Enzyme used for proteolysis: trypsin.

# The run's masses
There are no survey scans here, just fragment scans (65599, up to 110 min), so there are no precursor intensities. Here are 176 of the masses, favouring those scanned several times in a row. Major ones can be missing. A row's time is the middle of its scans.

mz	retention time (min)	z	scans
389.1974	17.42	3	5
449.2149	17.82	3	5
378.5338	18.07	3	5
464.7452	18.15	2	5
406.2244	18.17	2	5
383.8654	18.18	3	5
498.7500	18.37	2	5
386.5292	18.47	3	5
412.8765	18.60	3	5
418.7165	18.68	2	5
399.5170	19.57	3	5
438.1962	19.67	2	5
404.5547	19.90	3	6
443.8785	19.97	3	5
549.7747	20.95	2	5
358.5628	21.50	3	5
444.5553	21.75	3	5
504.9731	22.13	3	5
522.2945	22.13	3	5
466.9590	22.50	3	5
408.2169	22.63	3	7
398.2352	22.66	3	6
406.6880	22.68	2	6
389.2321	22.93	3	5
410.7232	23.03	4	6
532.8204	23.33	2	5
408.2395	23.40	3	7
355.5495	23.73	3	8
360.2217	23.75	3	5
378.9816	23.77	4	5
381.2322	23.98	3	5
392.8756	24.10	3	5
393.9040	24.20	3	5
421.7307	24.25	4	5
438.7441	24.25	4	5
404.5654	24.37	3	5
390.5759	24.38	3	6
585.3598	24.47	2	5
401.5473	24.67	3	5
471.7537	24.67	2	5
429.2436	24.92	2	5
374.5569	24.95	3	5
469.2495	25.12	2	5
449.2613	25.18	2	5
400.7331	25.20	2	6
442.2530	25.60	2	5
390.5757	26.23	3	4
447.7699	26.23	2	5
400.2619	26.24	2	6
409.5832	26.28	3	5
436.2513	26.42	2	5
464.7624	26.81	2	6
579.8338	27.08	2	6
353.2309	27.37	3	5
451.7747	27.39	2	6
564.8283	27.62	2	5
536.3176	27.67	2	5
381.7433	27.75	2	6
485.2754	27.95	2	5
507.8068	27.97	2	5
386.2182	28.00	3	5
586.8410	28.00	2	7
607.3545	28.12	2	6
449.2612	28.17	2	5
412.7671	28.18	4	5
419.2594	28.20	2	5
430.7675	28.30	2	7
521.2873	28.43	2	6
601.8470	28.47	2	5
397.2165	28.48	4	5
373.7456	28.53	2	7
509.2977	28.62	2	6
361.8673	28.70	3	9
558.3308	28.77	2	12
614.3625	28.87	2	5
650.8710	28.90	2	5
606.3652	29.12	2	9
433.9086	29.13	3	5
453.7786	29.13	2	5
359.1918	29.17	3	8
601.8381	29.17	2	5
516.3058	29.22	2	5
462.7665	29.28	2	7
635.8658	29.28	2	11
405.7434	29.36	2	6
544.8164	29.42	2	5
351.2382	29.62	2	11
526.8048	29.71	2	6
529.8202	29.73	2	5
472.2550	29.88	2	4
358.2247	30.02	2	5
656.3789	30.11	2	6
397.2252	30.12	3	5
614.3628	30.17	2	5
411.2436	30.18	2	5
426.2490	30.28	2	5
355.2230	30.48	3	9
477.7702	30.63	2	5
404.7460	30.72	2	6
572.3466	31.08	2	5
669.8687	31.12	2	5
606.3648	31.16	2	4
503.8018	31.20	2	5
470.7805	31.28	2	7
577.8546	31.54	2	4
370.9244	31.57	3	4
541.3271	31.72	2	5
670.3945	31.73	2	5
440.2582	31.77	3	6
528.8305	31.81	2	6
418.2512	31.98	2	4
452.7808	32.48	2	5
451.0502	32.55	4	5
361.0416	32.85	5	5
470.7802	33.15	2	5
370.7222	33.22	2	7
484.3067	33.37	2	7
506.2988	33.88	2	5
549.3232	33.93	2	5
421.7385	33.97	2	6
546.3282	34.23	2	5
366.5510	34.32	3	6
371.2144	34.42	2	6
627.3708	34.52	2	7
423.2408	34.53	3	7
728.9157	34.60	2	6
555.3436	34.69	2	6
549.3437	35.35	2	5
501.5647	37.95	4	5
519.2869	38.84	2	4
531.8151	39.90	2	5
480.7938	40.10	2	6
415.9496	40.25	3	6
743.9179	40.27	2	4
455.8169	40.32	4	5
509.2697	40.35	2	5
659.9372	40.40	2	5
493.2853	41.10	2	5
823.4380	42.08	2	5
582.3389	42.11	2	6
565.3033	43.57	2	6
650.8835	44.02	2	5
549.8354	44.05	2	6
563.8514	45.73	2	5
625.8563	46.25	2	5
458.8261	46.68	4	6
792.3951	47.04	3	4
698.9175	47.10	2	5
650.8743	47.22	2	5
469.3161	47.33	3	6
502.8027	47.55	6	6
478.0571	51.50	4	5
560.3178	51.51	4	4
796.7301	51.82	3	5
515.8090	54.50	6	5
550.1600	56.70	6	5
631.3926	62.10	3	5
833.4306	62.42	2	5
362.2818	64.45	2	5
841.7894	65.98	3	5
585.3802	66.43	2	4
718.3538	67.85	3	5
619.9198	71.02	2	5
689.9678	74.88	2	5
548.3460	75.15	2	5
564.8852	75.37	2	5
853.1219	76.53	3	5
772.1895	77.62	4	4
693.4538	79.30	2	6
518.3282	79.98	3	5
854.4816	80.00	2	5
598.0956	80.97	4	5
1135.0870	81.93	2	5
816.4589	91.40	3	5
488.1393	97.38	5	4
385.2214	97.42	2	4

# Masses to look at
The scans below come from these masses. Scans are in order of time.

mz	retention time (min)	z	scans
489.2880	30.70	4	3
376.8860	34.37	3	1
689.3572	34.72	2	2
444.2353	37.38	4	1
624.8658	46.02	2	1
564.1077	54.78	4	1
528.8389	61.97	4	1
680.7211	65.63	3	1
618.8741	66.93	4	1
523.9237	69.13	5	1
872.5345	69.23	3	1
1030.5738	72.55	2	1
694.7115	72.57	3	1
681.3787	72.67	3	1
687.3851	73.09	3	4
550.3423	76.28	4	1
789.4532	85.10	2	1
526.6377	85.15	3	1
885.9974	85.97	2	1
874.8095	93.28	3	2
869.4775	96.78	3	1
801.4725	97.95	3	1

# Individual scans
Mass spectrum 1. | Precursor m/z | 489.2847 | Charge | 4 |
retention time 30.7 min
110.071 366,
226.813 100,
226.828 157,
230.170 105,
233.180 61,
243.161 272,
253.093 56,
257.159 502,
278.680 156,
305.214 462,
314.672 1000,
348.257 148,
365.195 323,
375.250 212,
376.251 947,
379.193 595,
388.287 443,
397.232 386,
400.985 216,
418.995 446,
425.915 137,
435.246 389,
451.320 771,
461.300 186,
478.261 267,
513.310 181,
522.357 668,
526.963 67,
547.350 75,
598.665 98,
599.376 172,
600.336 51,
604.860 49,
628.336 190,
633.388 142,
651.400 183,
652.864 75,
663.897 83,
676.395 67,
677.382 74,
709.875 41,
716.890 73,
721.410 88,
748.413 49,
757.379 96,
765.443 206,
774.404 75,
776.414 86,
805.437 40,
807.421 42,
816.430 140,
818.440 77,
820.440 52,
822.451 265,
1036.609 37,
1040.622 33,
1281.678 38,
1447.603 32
Match: (tmtpro)-AHDEK(tmtpro)NQ(deam)AK(tmtpro) (good, 85%); (tmtpro)-AHDEK(tmtpro)N(deam)QAK(tmtpro) (speculative, 10%)
The peaks do not settle the modification site.
Peak identities (top candidate):
mz,ion
314.672,b3(2+)
376.251,b1
451.320,y1
522.357,y2
379.193,b4(2+)
257.159,b2(2+)
305.214,tag ion
435.246,b6(3+)
397.232,b5(3+)
110.071,immonium H
478.261,b7(3+)
765.443,y4
628.336,b3
651.400,y3
513.310,b2
599.376,y5(2+)
348.257,a1
633.388,y3-H2O
757.379,b4
721.410,y7(2+)
663.897,y6(2+)
547.350,int. K(tmtpro)N
677.382,int. DEK(tmtpro)
716.890,b7(2+)
676.395,int. EK(tmtpro)N
526.963,y8(3+)
253.093,int. HD
748.413,y4-NH3
805.437,int. EK(tmtpro)NQ(deam)

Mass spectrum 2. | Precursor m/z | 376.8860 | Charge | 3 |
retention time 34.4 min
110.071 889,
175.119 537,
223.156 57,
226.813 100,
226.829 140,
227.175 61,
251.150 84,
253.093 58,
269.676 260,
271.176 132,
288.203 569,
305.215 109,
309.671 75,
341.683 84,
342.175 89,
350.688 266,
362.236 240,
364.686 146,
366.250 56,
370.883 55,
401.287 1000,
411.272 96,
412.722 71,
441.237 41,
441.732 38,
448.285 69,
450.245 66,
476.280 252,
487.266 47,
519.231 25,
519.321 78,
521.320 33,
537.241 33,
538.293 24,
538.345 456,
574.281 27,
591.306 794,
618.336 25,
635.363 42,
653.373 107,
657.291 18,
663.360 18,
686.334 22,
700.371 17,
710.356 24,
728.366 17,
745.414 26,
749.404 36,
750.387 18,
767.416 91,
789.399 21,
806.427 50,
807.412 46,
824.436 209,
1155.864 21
Match: (tmtpro)-GNDHLLR (firm, 99%)
Peak identities:
mz,ion
401.287,y3
110.071,immonium H
591.306,b3
288.203,y2
175.119,y1
538.345,y4
269.676,y4(2+)
476.280,b2
362.236,b1
364.686,b4(2+)
271.176,y2-NH3
305.215,tag ion
653.373,y5
767.416,y6
251.150,int. HL
448.285,a2
227.175,int. LL
253.093,int. DH
223.156,int. HL-CO
370.883,precursor-H2O(3+)
635.363,y5-H2O
749.404,y6-H2O
521.320,y4-NH3
574.281,b3-NH3
710.356,b4-H2O
750.387,y6-NH3
728.366,b4
700.371,a4

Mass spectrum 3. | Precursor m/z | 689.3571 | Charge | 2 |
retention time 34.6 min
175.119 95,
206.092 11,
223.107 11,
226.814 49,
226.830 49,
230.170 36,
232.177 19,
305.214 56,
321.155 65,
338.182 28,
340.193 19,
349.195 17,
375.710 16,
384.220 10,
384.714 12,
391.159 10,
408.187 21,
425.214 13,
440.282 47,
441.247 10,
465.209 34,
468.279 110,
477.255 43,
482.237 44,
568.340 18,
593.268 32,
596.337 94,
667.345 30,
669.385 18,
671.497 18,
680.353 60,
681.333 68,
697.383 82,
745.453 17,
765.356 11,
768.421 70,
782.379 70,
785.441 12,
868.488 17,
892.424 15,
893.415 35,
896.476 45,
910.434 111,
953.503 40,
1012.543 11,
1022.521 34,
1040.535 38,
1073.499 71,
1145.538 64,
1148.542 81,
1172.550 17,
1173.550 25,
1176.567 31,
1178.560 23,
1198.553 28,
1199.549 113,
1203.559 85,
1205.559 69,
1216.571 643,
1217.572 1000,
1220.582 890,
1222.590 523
Match: (tmtpro)-YQTAQGSYR (firm, 99%)
Peak identities:
mz,ion
910.434,y8
468.279,b1
175.119,y1
596.337,b2
697.383,b3
782.379,y7
768.421,b4
681.333,y6
321.155,y2-NH3
680.353,precursor-H2O(2+)
305.214,tag ion
440.282,a1
896.476,b5
482.237,y4
953.503,b6
1040.535,b7
893.415,y8-NH3
1022.521,b7-H2O
465.209,y4-NH3
593.268,y5-NH3
338.182,y2
408.187,y3-NH3
669.385,a3
568.340,a2
868.488,a5
892.424,y8-H2O
425.214,y3
765.356,y7-NH3
1012.543,a7

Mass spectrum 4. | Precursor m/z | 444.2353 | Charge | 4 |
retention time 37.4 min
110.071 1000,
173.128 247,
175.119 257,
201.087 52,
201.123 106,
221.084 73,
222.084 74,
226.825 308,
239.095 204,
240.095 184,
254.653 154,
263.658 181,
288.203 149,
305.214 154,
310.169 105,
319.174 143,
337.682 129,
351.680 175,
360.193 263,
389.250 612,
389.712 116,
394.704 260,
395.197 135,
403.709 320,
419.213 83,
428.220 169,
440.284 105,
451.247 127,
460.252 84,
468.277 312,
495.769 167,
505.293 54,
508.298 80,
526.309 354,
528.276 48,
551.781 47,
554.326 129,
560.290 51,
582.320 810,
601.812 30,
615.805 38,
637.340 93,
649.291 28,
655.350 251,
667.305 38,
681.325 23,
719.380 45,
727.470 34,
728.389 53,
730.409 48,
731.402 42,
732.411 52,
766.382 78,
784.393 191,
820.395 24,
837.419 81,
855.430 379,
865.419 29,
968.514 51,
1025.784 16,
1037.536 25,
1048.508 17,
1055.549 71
Match: (tmtpro)-YNHSLAEEHTLR (firm, 99%)
Peak identities:
mz,ion
110.071,immonium H
582.320,b2
389.250,y3
855.430,y7
526.309,y4
403.709,b4(2+)
468.277,b1
360.193,b3(2+)
394.704,b4-H2O(2+)
175.119,y1
655.350,y5
173.128,int. SL-CO
784.393,y6
263.658,y4(2+)
351.680,b3-NH3(2+)
428.220,y7(2+)
495.769,b6(2+)
254.653,y4-H2O(2+)
305.214,tag ion
288.203,y2
319.174,y5-H2O(2+)
395.197,b4-NH3(2+)
554.326,a2
451.247,b5-H2O(2+)
201.123,int. SL
440.284,a1
637.340,y5-H2O
460.252,b5(2+)
419.213,y7-H2O(2+)
837.419,y7-H2O
508.298,y4-H2O
766.382,y6-H2O
1055.549,y9
201.087,int. AE
968.514,y8
560.290,b7(2+)
528.276,y9(2+)
551.781,b7-NH3(2+)
719.380,b3
615.805,b8-H2O(2+)
1037.536,y9-H2O

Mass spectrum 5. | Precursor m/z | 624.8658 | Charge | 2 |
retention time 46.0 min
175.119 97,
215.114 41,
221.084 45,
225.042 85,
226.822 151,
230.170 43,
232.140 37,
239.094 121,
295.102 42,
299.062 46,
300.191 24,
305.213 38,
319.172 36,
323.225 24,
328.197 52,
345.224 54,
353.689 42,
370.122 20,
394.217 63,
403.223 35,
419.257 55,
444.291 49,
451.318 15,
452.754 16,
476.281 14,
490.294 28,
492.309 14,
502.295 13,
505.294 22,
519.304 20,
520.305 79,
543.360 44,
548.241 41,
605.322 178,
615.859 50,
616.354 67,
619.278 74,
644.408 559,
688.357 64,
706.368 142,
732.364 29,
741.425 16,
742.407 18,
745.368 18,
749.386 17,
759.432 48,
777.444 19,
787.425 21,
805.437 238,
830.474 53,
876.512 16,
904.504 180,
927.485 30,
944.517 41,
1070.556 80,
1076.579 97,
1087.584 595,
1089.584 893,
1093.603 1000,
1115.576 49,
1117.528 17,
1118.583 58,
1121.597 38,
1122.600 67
Match: (tmtpro)-NADTVVIGR (firm, 99%)
Peak identities:
mz,ion
644.408,y6
805.437,b5
904.504,b6
605.322,b3
706.368,b4
175.119,y1
616.354,precursor-NH3(2+)
688.357,b4-H2O
419.257,b1
345.224,y3
830.474,y8
328.197,y3-NH3
615.859,precursor-H2O(2+)
444.291,y4
759.432,y7
543.360,y5
215.114,y2-NH3
305.213,tag ion
232.140,y2
490.294,b2
300.191,int. TVV
787.425,b5-H2O
777.444,a5
742.407,y7-NH3
876.512,a6
741.425,y7-H2O

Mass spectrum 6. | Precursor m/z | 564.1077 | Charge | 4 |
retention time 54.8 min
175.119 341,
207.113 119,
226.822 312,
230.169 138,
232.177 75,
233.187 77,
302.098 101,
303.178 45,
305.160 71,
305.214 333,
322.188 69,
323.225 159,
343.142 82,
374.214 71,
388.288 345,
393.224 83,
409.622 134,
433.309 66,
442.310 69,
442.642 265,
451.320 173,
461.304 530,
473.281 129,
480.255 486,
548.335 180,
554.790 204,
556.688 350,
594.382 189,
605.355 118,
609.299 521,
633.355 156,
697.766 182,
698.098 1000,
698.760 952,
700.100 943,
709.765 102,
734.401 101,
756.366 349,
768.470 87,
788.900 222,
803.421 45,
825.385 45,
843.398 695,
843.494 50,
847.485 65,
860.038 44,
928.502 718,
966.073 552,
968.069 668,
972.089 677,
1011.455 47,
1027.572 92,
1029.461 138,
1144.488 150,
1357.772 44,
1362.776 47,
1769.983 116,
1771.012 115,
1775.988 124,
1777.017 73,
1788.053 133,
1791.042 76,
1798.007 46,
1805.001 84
Match: (tmtpro)-K(tmtpro)GK(tmtpro)VPMNIVAQR (good, 95%)
Peak identities:
mz,ion
928.502,y8
556.688,b7(3+)
175.119,y1
305.214,tag ion
442.642,b4(3+)
594.382,b8(3+)
409.622,b3(3+)
473.281,y4
1027.572,y9
374.214,y3
303.178,y2

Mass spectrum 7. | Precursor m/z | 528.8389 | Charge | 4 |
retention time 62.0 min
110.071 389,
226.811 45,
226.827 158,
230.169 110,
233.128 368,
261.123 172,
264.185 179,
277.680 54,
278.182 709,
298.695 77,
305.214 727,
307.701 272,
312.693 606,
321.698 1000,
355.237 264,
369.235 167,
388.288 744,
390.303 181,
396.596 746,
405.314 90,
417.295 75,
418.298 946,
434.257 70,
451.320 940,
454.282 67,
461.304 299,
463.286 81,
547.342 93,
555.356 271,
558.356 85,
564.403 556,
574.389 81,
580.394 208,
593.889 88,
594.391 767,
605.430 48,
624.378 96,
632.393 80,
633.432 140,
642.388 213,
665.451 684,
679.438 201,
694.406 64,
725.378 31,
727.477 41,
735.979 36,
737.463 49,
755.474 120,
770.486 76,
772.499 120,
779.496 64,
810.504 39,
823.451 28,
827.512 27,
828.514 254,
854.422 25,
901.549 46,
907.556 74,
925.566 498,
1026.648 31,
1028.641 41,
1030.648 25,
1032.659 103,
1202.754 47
Match: (tmtpro)-LHSLK(tmtpro)PYTLK(tmtpro) (firm, 99%)
Peak identities:
mz,ion
321.698,b3(2+)
418.298,b1
451.320,y1
594.391,b5(2+)
396.596,b5(3+)
305.214,tag ion
278.182,b2(2+)
665.451,y3
312.693,b3-H2O(2+)
564.403,y2
925.566,y5
110.071,immonium H
233.128,int. PY-CO
555.356,b2
828.514,y4
642.388,b3
679.438,y6(2+)
390.303,a1
261.123,int. PY
369.235,b4-H2O(2+)
755.474,b4
624.378,b3-H2O
463.286,y5(2+)
770.486,y8-H2O(2+)
907.556,y5-H2O
454.282,y5-H2O(2+)
779.496,y8(2+)
737.463,b4-H2O
727.477,a4
810.504,y4-H2O
735.979,y7(2+)

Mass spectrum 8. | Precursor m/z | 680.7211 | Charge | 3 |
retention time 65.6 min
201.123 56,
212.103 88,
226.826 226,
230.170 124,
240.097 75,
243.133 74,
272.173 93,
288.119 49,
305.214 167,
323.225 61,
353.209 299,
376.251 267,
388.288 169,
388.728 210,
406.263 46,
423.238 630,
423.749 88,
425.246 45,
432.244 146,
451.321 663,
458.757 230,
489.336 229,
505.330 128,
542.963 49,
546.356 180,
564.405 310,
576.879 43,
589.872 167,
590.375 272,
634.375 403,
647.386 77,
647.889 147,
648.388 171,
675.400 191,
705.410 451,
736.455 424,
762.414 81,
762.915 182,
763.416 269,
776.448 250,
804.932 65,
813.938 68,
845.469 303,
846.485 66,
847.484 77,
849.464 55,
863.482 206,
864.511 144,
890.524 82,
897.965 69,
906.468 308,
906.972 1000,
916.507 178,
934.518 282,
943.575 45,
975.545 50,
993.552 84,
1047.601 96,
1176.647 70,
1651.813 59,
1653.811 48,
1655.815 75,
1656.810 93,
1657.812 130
Match: (tmtpro)-TVEAASALEQGDLK(tmtpro) (firm, 99%)
Peak identities:
mz,ion
451.321,y1
705.410,b4
736.455,y4
634.375,b3
564.405,y2
845.469,b6-H2O
934.518,b7
776.448,b5
863.482,b6
916.507,b7-H2O
305.214,tag ion
864.511,y5
505.330,b2
1047.601,b8
993.552,y6
847.484,y5-NH3
1176.647,b9
975.545,y6-H2O
406.263,b1

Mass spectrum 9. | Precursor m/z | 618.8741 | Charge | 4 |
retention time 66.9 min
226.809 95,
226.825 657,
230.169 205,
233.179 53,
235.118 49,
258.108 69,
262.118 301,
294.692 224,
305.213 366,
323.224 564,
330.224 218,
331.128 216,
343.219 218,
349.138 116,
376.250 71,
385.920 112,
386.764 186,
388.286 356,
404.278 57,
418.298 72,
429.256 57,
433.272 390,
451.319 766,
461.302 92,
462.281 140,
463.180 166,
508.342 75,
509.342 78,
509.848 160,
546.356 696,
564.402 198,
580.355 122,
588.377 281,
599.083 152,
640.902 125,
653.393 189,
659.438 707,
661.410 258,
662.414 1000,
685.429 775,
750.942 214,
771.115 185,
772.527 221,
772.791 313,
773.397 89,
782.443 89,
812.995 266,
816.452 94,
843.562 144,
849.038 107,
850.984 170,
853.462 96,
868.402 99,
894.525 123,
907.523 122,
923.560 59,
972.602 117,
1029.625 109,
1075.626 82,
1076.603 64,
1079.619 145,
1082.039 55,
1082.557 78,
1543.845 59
Match: (tmtpro)-QLLLAEGYK(tmtpro)YPHK(tmtpro) (firm, 99%)
Peak identities:
mz,ion
685.429,y3
451.319,y1
659.438,b3
546.356,b2
433.272,b1
305.213,tag ion
588.377,y2
812.995,b9(2+)
294.692,y2(2+)
772.527,b4
343.219,y3(2+)
750.942,y7(2+)
653.393,int. GYK(tmtpro)
850.984,y9(2+)
843.562,b5
640.902,y5(2+)
894.525,b10(2+)
907.523,y10(2+)
972.602,b6
1029.625,b7
816.452,int. GYK(tmtpro)Y
258.108,int. AEG
235.118,int. PH

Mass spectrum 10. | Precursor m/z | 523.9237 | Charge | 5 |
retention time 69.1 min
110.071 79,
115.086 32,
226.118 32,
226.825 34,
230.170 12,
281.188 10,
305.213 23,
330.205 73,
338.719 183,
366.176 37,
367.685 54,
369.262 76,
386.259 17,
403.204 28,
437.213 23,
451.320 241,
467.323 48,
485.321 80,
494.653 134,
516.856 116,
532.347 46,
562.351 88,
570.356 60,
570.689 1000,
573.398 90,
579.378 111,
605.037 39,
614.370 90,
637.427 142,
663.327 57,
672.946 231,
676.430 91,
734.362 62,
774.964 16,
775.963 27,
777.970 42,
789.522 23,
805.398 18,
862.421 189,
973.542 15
Match: (tmtpro)-K(tmtpro)PVVLQAHLDMVPQK(tmtpro) (firm, 99%)
Peak identities:
mz,ion
570.689,b10(3+)
451.320,y1
672.946,b7(2+)
338.719,y3(2+)
637.427,b6(2+)
494.653,b8(3+)
516.856,b4(2+)
579.378,y2
676.430,y3
573.398,b5(2+)
614.370,b11(3+)
562.351,y2-NH3
110.071,immonium H
369.262,b1(2+)
330.205,y3-NH3(2+)
467.323,b3(2+)
532.347,b9(3+)
366.176,int. HLD
226.118,int. PQ
305.213,tag ion
437.213,int. AHLD

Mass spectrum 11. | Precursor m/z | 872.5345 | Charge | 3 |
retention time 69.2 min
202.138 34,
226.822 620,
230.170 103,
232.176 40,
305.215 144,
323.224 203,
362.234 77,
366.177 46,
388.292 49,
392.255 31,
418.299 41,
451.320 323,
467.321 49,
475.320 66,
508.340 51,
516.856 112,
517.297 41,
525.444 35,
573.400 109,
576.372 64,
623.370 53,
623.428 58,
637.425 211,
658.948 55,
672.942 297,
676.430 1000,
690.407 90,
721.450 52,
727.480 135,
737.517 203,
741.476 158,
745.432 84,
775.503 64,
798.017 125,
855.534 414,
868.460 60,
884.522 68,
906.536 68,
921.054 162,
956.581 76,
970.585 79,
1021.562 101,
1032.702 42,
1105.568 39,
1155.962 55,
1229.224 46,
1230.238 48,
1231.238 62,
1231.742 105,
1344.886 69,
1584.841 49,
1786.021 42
Same neutral mass as scan 10, at another charge and at about the same time. Recurring here: scan 10's b3(2+), b4(2+), b5(2+), b6(2+), b7(2+), y1 and y3.
Match: (tmtpro)-K(tmtpro)PVVLQAHLDMVPQK(tmtpro) (firm, 99%)
Peak identities:
mz,ion
676.430,y3
855.534,b10(2+)
451.320,y1
672.942,b7(2+)
637.425,b6(2+)
737.517,b1
921.054,b11(2+)
741.476,b8(2+)
305.215,tag ion
798.017,b9(2+)
516.856,b4(2+)
573.400,b5(2+)
1021.562,y6
970.585,b12(2+)
1344.886,b7
906.536,y5
775.503,y4
508.340,b4-NH3(2+)
467.321,b3(2+)
366.177,int. HLD
1032.702,b4

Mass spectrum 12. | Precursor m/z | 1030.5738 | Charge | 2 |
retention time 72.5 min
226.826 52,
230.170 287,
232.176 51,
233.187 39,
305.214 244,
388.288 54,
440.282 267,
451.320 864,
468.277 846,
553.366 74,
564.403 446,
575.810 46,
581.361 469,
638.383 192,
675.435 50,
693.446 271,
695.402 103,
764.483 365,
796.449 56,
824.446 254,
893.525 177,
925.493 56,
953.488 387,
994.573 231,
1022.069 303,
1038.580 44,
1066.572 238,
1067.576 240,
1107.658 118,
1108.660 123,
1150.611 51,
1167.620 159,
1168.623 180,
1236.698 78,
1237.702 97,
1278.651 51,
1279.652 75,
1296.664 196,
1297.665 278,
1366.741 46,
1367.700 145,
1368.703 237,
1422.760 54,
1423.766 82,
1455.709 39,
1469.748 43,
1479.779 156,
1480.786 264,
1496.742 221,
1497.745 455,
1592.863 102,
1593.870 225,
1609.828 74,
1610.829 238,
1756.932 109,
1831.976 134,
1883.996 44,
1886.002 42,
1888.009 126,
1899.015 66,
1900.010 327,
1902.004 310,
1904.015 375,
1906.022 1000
Match: (tmtpro)-YLGGEELTEAEIK(tmtpro) (firm, 99%)
Peak identities:
mz,ion
451.320,y1
468.277,b1
581.361,b2
564.403,y2
953.488,b6
764.483,y4
1022.069,precursor-NH3(2+)
1297.665,b9 isotope
693.446,y3
440.282,a1
1480.786,y11 isotope
824.446,b5
305.214,tag ion
1067.576,b7 isotope
1066.572,b7
1368.703,b10 isotope
994.573,y6
1496.742,b11
1296.664,b9
638.383,b3
1168.623,b8 isotope
893.525,y5
1167.620,b8
1479.779,y11
1367.700,b10
1108.660,y7 isotope
1107.658,y7
695.402,b4
1592.863,y12
1237.702,y8 isotope
1423.766,y10 isotope
1236.698,y8
1279.652,b9-H2O isotope
1609.828,b12
553.366,a2
796.449,a5
925.493,a6
1422.760,y10
1278.651,b9-H2O
675.435,y3-H2O
1038.580,a7

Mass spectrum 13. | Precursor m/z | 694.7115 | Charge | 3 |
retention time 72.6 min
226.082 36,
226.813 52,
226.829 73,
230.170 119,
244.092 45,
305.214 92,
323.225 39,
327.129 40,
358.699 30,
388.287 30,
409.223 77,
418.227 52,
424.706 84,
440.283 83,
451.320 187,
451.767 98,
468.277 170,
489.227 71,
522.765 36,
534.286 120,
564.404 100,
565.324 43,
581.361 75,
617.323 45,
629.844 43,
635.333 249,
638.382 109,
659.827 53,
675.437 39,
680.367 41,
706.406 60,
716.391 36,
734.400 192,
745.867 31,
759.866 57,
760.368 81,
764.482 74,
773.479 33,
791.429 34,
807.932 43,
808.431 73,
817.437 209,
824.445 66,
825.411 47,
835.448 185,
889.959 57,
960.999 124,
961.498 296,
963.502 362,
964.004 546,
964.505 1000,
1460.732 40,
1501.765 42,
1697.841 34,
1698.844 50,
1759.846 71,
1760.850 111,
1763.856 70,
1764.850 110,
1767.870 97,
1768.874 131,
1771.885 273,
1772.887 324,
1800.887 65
Match: (tmtpro)-YLGGEELTEAEIK(tmtpro) + a sodium ion in place of a proton (+21.982 Da) (site open) (tentative, 40%)
Peak identities:
mz,ion
451.320,y1
468.277,b1
638.382,b3
564.404,y2
305.214,tag ion
440.283,a1
581.361,b2
764.482,y4
808.431,y12(2+) isotope
824.445,b5
629.844,y8(2+)
807.932,y12(2+)
565.324,y7(2+)
1501.765,y11
675.437,y3-H2O

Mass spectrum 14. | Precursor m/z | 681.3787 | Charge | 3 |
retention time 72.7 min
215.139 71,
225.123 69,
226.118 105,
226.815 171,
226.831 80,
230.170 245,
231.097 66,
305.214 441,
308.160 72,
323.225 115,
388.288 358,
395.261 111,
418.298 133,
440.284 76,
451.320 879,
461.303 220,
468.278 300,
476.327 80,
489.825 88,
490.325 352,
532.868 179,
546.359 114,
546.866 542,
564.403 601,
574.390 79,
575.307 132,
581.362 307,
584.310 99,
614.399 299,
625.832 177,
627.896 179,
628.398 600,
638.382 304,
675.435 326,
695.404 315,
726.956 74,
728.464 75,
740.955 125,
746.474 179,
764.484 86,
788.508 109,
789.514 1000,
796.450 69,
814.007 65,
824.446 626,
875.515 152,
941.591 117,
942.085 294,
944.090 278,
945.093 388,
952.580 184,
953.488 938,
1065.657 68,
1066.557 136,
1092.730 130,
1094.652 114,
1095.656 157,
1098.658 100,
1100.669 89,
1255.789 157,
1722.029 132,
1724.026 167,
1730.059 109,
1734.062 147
Relative to scan 12, the neutral mass is about 18.02 Da lighter. Recurring here: that scan's b1, b2, b3, b4, b5, b6, y1 and y2. Shifted by that mass: that scan's y3 to 675.435, y4 to 746.474, y5 to 875.515.
Match: (tmtpro)-YLGGEELTEAE(-h2o)IK(tmtpro) (fair, 75%); (tmtpro)-YLGGEELTE(-h2o)AEIK(tmtpro) (speculative, 5%); (tmtpro)-YLGGEELT(-h2o)EAEIK(tmtpro) (speculative, 5%)
The peaks do not settle the modification site.
Peak identities (top candidate):
mz,ion
953.488,b6
451.320,y1
824.446,b5
564.403,y2
305.214,tag ion
675.435,y3
695.404,b4
581.362,b2
638.382,b3
468.278,b1
746.474,y4
875.515,y5
440.284,a1
728.464,y4-H2O
796.450,a5

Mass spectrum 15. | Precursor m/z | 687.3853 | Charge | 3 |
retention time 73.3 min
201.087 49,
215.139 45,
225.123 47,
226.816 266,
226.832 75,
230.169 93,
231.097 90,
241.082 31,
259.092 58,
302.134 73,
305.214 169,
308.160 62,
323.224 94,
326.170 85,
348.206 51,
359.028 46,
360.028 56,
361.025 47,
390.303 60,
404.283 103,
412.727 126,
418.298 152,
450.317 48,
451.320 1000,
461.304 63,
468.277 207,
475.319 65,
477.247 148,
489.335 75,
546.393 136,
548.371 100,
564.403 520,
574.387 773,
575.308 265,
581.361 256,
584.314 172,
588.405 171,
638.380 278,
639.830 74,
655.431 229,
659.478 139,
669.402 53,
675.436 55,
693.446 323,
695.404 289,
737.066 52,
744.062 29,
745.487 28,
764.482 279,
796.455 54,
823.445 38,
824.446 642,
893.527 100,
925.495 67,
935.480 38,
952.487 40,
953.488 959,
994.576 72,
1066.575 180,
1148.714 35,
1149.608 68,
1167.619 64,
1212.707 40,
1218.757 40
Same neutral mass as scan 12, at another charge. Shared peaks include scan 12's b7, b8, y1, y2, y3, y4, y5 and y6.
Match: (tmtpro)-YLGGEELTEAEIK(tmtpro) (firm, 99%)
Peak identities:
mz,ion
451.320,y1
953.488,b6
824.446,b5
564.403,y2
693.446,y3
695.404,b4
764.482,y4
638.380,b3
581.361,b2
468.277,b1
1066.575,b7
305.214,tag ion
546.393,y2-H2O
893.527,y5
231.097,int. TE
302.134,int. TEA
994.576,y6
1149.608,b8-H2O
925.495,a6
1167.619,b8
259.092,int. EE
675.436,y3-H2O
796.455,a5
201.087,int. EA
215.139,int. LT
935.480,b6-H2O
241.082,int. EE-H2O

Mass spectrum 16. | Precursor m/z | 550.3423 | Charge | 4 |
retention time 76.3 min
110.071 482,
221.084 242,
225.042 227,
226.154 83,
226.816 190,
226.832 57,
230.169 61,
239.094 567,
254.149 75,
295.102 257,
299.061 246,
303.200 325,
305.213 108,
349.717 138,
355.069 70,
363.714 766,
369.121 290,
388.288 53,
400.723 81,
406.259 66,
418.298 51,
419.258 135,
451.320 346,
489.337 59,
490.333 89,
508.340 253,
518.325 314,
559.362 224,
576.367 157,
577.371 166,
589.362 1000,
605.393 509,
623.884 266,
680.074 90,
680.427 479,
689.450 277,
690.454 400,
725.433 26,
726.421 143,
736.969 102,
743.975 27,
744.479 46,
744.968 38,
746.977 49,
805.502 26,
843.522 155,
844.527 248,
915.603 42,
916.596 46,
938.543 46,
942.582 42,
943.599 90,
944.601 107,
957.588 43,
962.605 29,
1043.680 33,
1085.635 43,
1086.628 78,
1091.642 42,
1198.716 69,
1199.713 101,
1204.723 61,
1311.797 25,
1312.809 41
Match: (tmtpro)-NVAHILESFK(tmtpro)K(tmtpro) (firm, 99%)
Peak identities:
mz,ion
589.362,b3
363.714,b4(2+)
110.071,immonium H
680.427,y6(2+)
451.320,y1
518.325,b2
623.884,y5(2+)
559.362,y4(2+)
726.421,b4
419.258,b1
305.213,tag ion
736.969,y7(2+)
490.333,a2
805.502,y8(2+)

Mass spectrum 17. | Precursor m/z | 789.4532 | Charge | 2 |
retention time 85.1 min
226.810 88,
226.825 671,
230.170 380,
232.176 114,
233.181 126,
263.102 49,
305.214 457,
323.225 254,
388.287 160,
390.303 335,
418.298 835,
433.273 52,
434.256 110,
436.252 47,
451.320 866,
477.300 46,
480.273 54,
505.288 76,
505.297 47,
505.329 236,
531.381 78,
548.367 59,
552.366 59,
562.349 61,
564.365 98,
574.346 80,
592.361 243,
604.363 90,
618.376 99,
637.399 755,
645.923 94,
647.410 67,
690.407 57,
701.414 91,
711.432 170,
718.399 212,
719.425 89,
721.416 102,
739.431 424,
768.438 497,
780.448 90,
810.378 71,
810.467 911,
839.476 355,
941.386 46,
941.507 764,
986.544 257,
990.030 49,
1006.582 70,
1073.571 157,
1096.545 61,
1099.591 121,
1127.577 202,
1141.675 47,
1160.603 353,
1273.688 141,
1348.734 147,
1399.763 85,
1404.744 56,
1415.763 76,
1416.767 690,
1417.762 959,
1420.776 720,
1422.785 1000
Match: (tmtpro)-LSSFAMWK(tmtpro) (fair, 65%); (tmtpro)-ISSFAMWK(tmtpro) (speculative, 35%)
Leucine and isoleucine cannot be told apart here.
Peak identities (top candidate):
mz,ion
810.467,b5
451.320,y1
418.298,b1
941.507,b6
637.399,y2
768.438,y3
305.214,tag ion
739.431,b4
839.476,y4
1160.603,y7
390.303,a1
986.544,y5
592.361,b3
505.329,b2
1127.577,b7
711.432,a4
1073.571,y6
1099.591,a7
721.416,b4-H2O
564.365,a3
780.448,precursor-H2O(2+)
574.346,b3-H2O

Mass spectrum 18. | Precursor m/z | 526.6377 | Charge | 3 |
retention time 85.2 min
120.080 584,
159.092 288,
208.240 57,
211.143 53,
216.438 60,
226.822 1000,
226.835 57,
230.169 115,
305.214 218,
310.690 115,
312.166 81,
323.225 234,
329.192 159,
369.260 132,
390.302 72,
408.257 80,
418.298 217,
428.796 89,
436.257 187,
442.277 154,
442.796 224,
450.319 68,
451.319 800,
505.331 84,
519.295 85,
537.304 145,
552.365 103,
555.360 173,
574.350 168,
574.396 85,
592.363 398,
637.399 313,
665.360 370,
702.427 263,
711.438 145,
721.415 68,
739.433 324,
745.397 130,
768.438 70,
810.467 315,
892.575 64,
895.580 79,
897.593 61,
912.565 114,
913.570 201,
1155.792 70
Match: (tmtpro)-LSSFAMWK(tmtpro) (fair, 65%); (tmtpro)-ISSFAMWK(tmtpro) (speculative, 35%)
Leucine and isoleucine cannot be told apart here.
Peak identities (top candidate):
mz,ion
451.319,y1
120.080,immonium F
592.363,b3
739.433,b4
810.467,b5
637.399,y2
159.092,immonium W
305.214,tag ion
418.298,b1
574.350,b3-H2O
711.438,a4
310.690,y2-NH3(2+)
505.331,b2
390.302,a1
768.438,y3
721.415,b4-H2O

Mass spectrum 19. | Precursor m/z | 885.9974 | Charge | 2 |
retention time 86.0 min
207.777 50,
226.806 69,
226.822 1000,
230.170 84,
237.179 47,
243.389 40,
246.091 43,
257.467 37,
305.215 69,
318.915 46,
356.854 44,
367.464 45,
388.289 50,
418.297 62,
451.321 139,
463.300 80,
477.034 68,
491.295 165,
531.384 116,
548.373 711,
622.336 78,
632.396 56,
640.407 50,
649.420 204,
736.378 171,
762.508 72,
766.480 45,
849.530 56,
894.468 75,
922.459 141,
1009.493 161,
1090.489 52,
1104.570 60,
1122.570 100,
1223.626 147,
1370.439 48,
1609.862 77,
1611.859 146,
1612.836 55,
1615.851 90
Match: (tmtpro)-WMNWSLTPK(tmtpro) (firm, 99%)
Peak identities:
mz,ion
548.373,y2
649.420,y3
736.378,b3
491.295,b1
1009.493,b5
1223.626,b7
922.459,b4
451.321,y1
1122.570,b6
463.300,a1
622.336,b2
894.468,a4
762.508,y4
305.215,tag ion
1104.570,b6-H2O
849.530,y5
632.396,y3-NH3
246.091,int. MN

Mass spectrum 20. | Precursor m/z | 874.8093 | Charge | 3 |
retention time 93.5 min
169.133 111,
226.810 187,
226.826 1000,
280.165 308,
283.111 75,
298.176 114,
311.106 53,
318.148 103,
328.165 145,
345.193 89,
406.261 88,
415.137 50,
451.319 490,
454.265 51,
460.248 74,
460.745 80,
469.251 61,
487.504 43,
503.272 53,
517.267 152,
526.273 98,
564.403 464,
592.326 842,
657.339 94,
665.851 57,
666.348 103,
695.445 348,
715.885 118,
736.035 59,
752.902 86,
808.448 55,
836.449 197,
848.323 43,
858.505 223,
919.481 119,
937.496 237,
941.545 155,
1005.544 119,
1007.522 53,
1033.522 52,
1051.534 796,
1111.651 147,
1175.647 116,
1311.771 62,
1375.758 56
Match: (tmtpro)-TGEPFTNPVTVGIM(ox)YMLK(tmtpro) (firm, 99%)
Peak identities:
mz,ion
592.326,b3
1051.534,b7
451.319,y1
564.403,y2
695.445,y3
280.165,int. PVT-H2O
937.496,b6
858.505,y4
836.449,b5
941.545,y5-CH4SO
1111.651,y7-CH4SO
1005.544,y5
919.481,b6-H2O
1175.647,y7
298.176,int. PVT
318.148,int. GIM(ox)
406.261,b1
283.111,int. M(ox)Y-CO
1311.771,y9-CH4SO
1375.758,y9
808.448,a5
311.106,int. M(ox)Y
503.272,y5(2+)
1033.522,b7-H2O
454.265,int. PVTVG

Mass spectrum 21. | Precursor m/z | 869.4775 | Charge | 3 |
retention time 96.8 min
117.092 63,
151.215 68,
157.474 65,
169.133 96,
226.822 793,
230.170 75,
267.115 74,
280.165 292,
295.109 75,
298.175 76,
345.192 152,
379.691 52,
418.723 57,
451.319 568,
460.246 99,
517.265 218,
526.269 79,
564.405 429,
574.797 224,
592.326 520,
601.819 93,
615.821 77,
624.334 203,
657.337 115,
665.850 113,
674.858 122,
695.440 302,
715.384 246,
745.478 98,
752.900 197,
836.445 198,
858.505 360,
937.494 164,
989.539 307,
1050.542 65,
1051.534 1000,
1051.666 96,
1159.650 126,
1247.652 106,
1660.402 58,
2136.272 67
Compared with scan 20, the neutral mass is about 16.00 Da lighter. Shared peaks include that scan's b3, b5, b6, b7, y1, y2, y3 and y4. Shifted by that mass: scan 20's y5 to 989.539, y7 to 1159.650.
Match: (tmtpro)-TGEPFTNPVTVGIMYMLK(tmtpro) (firm, 99%)
Peak identities:
mz,ion
1051.534,b7
451.319,y1
592.326,b3
564.405,y2
858.505,y4
989.539,y5
695.440,y3
280.165,int. PVT-H2O
715.384,y16(3+)
836.445,b5
937.494,b6
1159.650,y7
1247.652,b9
298.175,int. PVT
295.109,int. MY
267.115,int. MY-CO

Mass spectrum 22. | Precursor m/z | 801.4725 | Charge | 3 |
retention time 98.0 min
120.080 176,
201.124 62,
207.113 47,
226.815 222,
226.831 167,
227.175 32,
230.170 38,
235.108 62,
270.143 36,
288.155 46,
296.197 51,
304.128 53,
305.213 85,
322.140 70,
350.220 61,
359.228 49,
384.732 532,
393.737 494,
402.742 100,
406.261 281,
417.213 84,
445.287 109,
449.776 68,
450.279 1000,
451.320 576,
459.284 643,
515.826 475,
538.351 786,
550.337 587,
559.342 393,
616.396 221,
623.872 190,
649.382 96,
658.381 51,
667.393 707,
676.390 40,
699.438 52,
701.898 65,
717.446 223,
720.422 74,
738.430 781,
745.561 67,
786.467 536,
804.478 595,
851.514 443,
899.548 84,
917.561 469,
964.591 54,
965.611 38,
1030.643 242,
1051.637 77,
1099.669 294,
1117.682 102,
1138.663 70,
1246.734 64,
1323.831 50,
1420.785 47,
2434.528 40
Match: (tmtpro)-TPLTSILSFSSLLAESK(tmtpro) (firm, 99%)
Peak identities:
mz,ion
538.351,y2
738.430,y4
667.393,y3
804.478,b5
451.320,y1
786.467,b5-H2O
917.561,b6
851.514,y5
1099.669,b8-H2O
406.261,b1
1030.643,b7
717.446,b4
616.396,b3
120.080,immonium F
1117.682,b8
649.382,y3-H2O
305.213,tag ion
899.548,b6-H2O
1051.637,y7
720.422,y4-H2O
1138.663,y8
322.140,int. SFS
1246.734,b9-H2O
235.108,int. SF
201.124,int. SI
964.591,y6
304.128,int. SFS-H2O
699.438,b4-H2O
207.113,int. SF-CO
288.155,int. SSL
270.143,int. SSL-H2O
227.175,int. IL

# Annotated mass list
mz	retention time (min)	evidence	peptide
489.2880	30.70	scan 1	(tmtpro)-AHDEK(tmtpro)NQ(deam)AK(tmtpro) (site uncertain)
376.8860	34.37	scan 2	(tmtpro)-GNDHLLR
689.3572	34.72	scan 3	(tmtpro)-YQTAQGSYR
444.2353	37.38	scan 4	(tmtpro)-YNHSLAEEHTLR
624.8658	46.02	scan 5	(tmtpro)-NADTVVIGR
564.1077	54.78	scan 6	(tmtpro)-K(tmtpro)GK(tmtpro)VPMNIVAQR
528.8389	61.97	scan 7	(tmtpro)-LHSLK(tmtpro)PYTLK(tmtpro)
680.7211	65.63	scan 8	(tmtpro)-TVEAASALEQGDLK(tmtpro)
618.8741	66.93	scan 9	(tmtpro)-QLLLAEGYK(tmtpro)YPHK(tmtpro)
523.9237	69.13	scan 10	(tmtpro)-K(tmtpro)PVVLQAHLDMVPQK(tmtpro)
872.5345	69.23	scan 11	(tmtpro)-K(tmtpro)PVVLQAHLDMVPQK(tmtpro)
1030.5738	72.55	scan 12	(tmtpro)-YLGGEELTEAEIK(tmtpro)
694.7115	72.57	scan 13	(tmtpro)-YLGGEELTEAEIK(tmtpro) and a sodium ion in place of a proton (+21.982 Da), position not fixed by the fragments (only a guess)
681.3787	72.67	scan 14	(tmtpro)-YLGGEELTEAE(-h2o)IK(tmtpro) (site uncertain)
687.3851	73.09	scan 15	(tmtpro)-YLGGEELTEAEIK(tmtpro)
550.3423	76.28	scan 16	(tmtpro)-NVAHILESFK(tmtpro)K(tmtpro)
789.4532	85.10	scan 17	(tmtpro)-LSSFAMWK(tmtpro) (I or L uncertain)
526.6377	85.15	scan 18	(tmtpro)-LSSFAMWK(tmtpro) (I or L uncertain)
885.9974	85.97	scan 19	(tmtpro)-WMNWSLTPK(tmtpro)
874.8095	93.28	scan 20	(tmtpro)-TGEPFTNPVTVGIM(ox)YMLK(tmtpro)
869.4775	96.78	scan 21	(tmtpro)-TGEPFTNPVTVGIMYMLK(tmtpro)
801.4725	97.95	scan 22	(tmtpro)-TPLTSILSFSSLLAESK(tmtpro)